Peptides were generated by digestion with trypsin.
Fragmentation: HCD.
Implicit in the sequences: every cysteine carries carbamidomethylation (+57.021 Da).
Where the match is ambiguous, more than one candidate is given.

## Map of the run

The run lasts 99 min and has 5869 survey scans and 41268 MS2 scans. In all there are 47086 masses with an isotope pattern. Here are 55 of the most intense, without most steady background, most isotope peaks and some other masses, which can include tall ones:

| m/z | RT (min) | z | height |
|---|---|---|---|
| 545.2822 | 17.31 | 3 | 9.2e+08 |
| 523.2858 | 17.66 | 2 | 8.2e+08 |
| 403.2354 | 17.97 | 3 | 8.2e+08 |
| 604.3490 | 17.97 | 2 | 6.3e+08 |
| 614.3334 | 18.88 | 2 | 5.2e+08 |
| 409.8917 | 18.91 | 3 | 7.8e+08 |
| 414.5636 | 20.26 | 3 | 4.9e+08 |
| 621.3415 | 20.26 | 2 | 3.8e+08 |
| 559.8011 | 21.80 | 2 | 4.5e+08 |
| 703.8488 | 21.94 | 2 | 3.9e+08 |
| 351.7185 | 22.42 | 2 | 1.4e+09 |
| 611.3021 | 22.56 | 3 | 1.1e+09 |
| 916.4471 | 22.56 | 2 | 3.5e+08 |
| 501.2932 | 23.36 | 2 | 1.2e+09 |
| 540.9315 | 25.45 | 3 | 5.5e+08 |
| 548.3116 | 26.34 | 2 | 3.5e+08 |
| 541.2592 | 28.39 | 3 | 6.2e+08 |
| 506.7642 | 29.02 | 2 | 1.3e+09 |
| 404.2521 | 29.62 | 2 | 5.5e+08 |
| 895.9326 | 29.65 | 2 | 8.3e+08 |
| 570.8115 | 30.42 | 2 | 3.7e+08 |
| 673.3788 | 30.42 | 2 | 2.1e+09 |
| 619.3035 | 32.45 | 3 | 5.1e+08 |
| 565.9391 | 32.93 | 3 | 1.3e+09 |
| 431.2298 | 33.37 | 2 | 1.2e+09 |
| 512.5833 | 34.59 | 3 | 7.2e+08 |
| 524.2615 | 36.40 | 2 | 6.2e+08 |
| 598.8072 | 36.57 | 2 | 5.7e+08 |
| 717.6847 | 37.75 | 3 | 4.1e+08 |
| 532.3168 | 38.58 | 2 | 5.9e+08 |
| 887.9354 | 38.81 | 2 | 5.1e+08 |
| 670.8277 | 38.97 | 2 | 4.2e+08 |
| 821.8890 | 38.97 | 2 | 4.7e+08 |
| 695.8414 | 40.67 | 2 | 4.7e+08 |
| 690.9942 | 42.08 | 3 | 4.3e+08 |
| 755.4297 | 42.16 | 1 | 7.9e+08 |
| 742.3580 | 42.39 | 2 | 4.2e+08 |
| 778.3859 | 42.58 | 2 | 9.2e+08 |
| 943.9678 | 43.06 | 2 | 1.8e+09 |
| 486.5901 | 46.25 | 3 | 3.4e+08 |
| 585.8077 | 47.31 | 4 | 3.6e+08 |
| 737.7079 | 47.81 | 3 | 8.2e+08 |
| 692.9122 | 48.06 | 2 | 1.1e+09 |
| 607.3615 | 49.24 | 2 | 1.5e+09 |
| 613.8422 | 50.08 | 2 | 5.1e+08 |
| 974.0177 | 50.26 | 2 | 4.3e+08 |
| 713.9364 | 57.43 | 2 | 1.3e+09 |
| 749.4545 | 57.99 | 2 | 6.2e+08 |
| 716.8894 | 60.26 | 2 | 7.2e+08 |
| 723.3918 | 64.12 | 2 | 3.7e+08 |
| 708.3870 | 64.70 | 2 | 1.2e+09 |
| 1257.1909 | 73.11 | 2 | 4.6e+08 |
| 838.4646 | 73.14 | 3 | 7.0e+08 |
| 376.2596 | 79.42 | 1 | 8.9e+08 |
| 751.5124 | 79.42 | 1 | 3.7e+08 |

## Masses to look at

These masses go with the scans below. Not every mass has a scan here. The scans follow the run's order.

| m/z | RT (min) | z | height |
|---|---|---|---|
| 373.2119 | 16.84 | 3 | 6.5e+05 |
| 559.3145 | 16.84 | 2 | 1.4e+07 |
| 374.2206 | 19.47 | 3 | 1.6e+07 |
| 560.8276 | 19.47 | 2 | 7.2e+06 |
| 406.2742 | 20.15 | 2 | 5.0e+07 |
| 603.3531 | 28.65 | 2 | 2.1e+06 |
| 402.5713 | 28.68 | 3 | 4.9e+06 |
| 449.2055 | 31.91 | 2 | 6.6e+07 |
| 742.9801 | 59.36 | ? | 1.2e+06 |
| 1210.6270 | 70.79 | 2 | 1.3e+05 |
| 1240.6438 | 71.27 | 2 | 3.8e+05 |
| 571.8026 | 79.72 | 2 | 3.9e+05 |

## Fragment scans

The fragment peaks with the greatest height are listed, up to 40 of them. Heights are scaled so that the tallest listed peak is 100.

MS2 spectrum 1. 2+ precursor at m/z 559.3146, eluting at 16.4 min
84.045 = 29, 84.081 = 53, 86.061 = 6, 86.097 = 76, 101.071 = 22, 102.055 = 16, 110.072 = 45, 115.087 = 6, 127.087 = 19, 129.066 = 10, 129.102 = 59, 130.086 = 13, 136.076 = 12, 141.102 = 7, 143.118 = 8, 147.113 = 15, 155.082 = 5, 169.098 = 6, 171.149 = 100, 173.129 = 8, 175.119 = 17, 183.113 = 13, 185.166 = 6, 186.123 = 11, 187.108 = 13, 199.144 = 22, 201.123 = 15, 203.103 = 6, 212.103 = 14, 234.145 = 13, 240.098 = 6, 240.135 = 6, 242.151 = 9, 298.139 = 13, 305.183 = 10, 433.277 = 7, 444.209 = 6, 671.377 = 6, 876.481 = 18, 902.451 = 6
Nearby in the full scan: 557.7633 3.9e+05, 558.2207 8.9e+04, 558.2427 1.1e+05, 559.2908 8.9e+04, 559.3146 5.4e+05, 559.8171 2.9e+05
Interpreted peaks: y1 +K at 147.113, y2 +S at 234.145, y3 +A at 305.183, y4 +K at 433.277, y8 at 876.481, b2 +(+43.01)-VV at 242.151, b4 +DS at 444.209, y1-H2O at 129.102, y1-NH3 at 130.086, a1 at 115.087, Q-NH3 immonium at 84.045, K-NH3 immonium at 84.081, L/I immonium at 86.097, Q immonium at 101.071
Call: (+43.01)-VVDSLQKASK (confidence 85%)

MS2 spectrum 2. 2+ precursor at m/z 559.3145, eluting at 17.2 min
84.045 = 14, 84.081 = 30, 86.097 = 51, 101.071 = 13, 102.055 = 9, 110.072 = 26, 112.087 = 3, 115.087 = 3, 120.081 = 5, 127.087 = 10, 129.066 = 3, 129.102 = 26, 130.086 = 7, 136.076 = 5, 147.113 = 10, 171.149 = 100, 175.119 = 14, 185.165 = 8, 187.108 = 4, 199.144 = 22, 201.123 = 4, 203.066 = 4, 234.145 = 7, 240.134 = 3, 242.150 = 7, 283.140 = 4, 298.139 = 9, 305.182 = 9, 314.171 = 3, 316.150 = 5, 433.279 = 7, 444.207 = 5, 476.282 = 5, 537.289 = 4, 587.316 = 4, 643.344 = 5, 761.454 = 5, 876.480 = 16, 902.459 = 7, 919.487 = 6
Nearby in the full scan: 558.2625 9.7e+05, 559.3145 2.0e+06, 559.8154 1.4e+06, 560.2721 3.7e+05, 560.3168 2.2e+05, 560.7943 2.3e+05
Same precursor as scan 1. A modification may sit on another residue here, which would move the fragments between the two sites. The peaks in common include scan 1's y1, y2 and y3.
Interpreted peaks: y1 +K at 147.113, y2 +S at 234.145, y3 +A at 305.182, y4 +K(+43.01) at 476.282, y8 at 919.487, b2 +VV at 199.144, b3 +D at 314.171, y1-H2O at 129.102, y1-NH3 at 130.086, y5-NH3 at 587.316, y8-NH3 at 902.459, a2 at 171.149, int(SL) at 201.123, int(DS) at 203.066, int(LQ) at 242.150, int(DSL-H2O) at 298.139, int(DSL) at 316.150, int(DSLQ) at 444.207, Q-NH3 immonium at 84.045, K-NH3 immonium at 84.081, L/I immonium at 86.097, Q immonium at 101.071
Call: VVDSLQK(+43.01)ASK (confidence 75%) or (+43.01)-VVDSLQKASK (confidence 10%)

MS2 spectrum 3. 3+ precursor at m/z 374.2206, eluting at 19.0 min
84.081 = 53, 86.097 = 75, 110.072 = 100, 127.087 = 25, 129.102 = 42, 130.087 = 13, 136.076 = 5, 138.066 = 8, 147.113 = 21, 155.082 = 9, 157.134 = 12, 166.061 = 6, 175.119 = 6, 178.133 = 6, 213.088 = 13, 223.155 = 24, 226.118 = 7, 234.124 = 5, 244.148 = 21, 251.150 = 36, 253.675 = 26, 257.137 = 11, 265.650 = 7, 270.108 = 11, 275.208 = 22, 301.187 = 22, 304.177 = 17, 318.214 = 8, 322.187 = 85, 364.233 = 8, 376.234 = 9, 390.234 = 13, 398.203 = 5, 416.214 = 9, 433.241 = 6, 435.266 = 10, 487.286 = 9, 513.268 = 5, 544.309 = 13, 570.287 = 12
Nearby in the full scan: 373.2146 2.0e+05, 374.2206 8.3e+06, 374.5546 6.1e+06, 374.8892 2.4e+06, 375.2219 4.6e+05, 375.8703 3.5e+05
Interpreted peaks: none
Call: no reliable match

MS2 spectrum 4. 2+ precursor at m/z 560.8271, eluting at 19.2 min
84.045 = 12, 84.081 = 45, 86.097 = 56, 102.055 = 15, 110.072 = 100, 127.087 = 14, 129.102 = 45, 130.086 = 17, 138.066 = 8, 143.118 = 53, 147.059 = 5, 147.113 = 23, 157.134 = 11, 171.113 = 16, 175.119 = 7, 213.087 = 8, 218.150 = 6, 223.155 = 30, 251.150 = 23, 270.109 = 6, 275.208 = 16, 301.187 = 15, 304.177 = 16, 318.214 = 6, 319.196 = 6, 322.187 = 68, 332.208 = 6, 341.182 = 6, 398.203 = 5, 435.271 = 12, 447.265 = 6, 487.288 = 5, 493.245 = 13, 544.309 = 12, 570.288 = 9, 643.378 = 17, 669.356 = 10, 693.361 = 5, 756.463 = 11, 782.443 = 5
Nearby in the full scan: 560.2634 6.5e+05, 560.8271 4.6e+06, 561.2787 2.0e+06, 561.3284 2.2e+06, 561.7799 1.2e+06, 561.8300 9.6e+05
Interpreted peaks: none
Call: unidentified

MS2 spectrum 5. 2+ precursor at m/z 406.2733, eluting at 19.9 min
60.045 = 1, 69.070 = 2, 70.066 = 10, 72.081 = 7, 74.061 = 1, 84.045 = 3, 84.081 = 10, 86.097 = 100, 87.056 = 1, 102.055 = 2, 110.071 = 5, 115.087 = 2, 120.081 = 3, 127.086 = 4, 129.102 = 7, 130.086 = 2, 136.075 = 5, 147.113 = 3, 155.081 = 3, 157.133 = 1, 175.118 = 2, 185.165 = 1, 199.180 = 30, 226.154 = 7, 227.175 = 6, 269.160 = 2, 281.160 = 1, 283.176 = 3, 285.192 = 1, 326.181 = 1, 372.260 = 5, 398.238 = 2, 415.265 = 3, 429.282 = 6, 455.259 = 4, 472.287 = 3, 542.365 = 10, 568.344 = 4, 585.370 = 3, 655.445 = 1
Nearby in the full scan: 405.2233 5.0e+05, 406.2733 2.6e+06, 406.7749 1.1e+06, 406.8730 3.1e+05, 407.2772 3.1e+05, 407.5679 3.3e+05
Interpreted peaks: none
Call: not identified

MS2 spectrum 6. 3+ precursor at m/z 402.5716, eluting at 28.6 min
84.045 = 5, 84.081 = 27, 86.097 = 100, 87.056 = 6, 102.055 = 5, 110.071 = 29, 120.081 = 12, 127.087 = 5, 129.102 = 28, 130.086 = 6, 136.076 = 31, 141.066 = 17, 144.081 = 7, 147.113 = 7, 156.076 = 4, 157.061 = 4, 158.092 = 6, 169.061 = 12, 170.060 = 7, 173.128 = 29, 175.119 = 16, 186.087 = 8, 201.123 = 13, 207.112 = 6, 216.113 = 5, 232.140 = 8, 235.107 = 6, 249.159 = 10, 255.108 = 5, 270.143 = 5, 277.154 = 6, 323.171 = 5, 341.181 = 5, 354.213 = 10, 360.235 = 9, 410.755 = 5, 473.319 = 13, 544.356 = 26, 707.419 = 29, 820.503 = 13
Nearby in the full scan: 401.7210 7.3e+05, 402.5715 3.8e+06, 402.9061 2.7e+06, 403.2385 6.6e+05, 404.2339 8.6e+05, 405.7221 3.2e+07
Interpreted peaks: y1 +R at 175.119, y2 +G at 232.140, y3 +K at 360.235, y4 +L at 473.319, y5 +A at 544.356, y6 +Y at 707.419, y6++ at 354.213, y7 +I at 820.503, y7++ at 410.755, b2 +AN at 186.087, b2-NH3 at 169.061, b3-H2O at 255.108, a2 at 158.092, int(SI-CO) at 173.128, int(SI) at 201.123, int(YA-CO) at 207.112, int(YA) at 235.107, int(IY-CO) at 249.159, int(IY) at 277.154, K-NH3 immonium at 84.081, L/I immonium at 86.097, N immonium at 87.056, Y immonium at 136.076
Call: ANSIIYALKGR (confidence 50%) or ANSILYALKGR (confidence 50%)

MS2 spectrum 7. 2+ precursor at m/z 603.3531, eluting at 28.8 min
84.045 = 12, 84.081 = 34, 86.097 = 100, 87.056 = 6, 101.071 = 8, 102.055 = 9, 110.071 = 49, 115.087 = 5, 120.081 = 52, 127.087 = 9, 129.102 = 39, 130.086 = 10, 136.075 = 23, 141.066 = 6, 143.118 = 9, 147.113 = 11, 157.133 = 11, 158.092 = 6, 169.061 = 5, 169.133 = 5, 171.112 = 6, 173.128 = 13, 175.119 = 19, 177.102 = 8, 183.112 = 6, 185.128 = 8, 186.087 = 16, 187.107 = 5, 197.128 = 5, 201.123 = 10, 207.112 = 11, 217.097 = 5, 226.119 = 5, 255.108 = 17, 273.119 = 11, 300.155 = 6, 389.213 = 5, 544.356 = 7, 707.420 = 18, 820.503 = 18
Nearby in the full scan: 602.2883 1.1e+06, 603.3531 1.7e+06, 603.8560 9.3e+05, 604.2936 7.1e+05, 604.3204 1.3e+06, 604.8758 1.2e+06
Interpreted peaks: y1 +R at 175.119, y5 at 544.356, y6 +Y at 707.420, y7 +I at 820.503, b2 +AN at 186.087, b3 +S at 273.119, b2-NH3 at 169.061, b3-H2O at 255.108, a2 at 158.092, K-NH3 immonium at 84.081, L/I immonium at 86.097, N immonium at 87.056, Y immonium at 136.075
Call: ANSIIYALKGR (confidence 50%) or ANSILYALKGR (confidence 50%)

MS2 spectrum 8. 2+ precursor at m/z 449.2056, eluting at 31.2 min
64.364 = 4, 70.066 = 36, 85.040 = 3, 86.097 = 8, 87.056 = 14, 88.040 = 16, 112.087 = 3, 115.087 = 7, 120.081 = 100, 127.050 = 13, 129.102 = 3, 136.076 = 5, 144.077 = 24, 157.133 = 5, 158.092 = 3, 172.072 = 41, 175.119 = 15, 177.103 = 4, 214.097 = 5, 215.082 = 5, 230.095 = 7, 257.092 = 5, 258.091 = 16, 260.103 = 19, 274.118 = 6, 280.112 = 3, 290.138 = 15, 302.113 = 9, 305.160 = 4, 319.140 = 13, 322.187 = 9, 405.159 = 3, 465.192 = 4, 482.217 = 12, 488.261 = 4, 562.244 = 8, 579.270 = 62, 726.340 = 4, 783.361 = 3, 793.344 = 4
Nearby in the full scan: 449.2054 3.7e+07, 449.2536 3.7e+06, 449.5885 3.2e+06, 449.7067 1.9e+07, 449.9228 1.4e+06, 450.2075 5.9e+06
Interpreted peaks: y1 +R at 175.119, y2 +F at 322.187, y3 +C at 482.217, y4 +P at 579.270, y4++ at 290.138, y5 +F at 726.340, y6 +G at 783.361, b2 +NG at 172.072, b3 +F at 319.140, y1-NH3 at 158.092, y2-NH3 at 305.160, y3-NH3 at 465.192, y4-NH3 at 562.244, b3-NH3 at 302.113, a1 at 87.056, a2 at 144.077, int(PC-CO) at 230.095, int(PC) at 258.091, int(FPC) at 405.159, P immonium at 70.066, R-NH3 immonium at 112.087, F immonium at 120.081
Call: NGFPCFR (confidence 99%)

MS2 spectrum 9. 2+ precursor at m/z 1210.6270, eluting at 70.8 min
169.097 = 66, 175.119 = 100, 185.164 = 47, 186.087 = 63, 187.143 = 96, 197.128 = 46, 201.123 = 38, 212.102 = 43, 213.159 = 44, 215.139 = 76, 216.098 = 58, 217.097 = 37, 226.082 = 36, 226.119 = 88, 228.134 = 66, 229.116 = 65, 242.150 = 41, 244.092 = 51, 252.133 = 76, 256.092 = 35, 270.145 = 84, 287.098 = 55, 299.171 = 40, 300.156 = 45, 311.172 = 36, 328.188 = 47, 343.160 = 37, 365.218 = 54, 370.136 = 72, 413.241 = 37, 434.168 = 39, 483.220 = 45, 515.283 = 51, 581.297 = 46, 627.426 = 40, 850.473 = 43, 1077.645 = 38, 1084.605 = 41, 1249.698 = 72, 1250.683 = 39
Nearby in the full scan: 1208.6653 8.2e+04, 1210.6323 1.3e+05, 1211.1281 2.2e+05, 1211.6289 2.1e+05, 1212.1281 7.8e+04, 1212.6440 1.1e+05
Interpreted peaks: y1 +R at 175.119, y8 at 850.473, y10 +KV at 1077.645, y12 +GD at 1249.698, b5 at 581.297, a2 at 197.128
Call: (-17.03)-QLLNETNEFVGDKVAYALSLGR (confidence 60%)

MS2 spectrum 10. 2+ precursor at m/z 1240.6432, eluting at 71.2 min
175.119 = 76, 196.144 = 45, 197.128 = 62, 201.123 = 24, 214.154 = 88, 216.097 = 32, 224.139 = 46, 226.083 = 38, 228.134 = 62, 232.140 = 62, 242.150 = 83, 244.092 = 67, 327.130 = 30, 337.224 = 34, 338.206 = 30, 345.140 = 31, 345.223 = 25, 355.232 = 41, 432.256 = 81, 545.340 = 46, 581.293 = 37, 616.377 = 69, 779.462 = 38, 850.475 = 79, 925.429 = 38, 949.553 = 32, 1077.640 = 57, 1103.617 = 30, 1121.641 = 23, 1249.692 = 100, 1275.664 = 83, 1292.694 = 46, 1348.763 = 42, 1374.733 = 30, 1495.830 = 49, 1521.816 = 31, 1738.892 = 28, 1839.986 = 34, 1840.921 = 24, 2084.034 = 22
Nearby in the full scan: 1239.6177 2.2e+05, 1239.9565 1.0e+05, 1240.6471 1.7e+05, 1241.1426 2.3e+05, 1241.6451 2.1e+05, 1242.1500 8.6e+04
Interpreted peaks: none
Call: unidentified

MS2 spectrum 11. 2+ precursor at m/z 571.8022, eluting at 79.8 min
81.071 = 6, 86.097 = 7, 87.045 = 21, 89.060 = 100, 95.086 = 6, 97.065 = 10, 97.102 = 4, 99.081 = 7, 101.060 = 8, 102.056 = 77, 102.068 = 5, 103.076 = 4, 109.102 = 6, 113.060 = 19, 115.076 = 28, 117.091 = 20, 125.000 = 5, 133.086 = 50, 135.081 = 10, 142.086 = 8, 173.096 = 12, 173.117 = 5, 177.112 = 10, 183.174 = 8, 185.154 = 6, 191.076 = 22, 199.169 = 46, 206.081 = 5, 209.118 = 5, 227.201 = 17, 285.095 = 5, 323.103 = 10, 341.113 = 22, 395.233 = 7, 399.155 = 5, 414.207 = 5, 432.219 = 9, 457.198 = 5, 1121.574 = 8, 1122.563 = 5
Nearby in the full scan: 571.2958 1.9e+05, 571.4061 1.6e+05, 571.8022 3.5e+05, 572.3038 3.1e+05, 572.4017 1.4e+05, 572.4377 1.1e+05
Interpreted peaks: none
Call: unknown

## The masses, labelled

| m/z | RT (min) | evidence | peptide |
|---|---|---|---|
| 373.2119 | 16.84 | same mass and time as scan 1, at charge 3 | (+43.01)-VVDSLQKASK |
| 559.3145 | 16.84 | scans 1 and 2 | (+43.01)-VVDSLQKASK |
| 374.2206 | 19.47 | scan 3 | no label |
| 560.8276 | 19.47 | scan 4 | no label |
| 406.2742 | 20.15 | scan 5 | no label |
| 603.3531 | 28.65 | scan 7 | ANSIIYALKGR (I or L uncertain) |
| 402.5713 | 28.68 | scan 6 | ANSIIYALKGR (I or L uncertain) |
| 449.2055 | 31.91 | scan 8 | NGFPCFR |
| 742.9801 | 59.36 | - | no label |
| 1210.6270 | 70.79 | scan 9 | (-17.03)-QLLNETNEFVGDKVAYALSLGR (uncertain) |
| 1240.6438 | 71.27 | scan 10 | no label |
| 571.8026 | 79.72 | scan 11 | no label |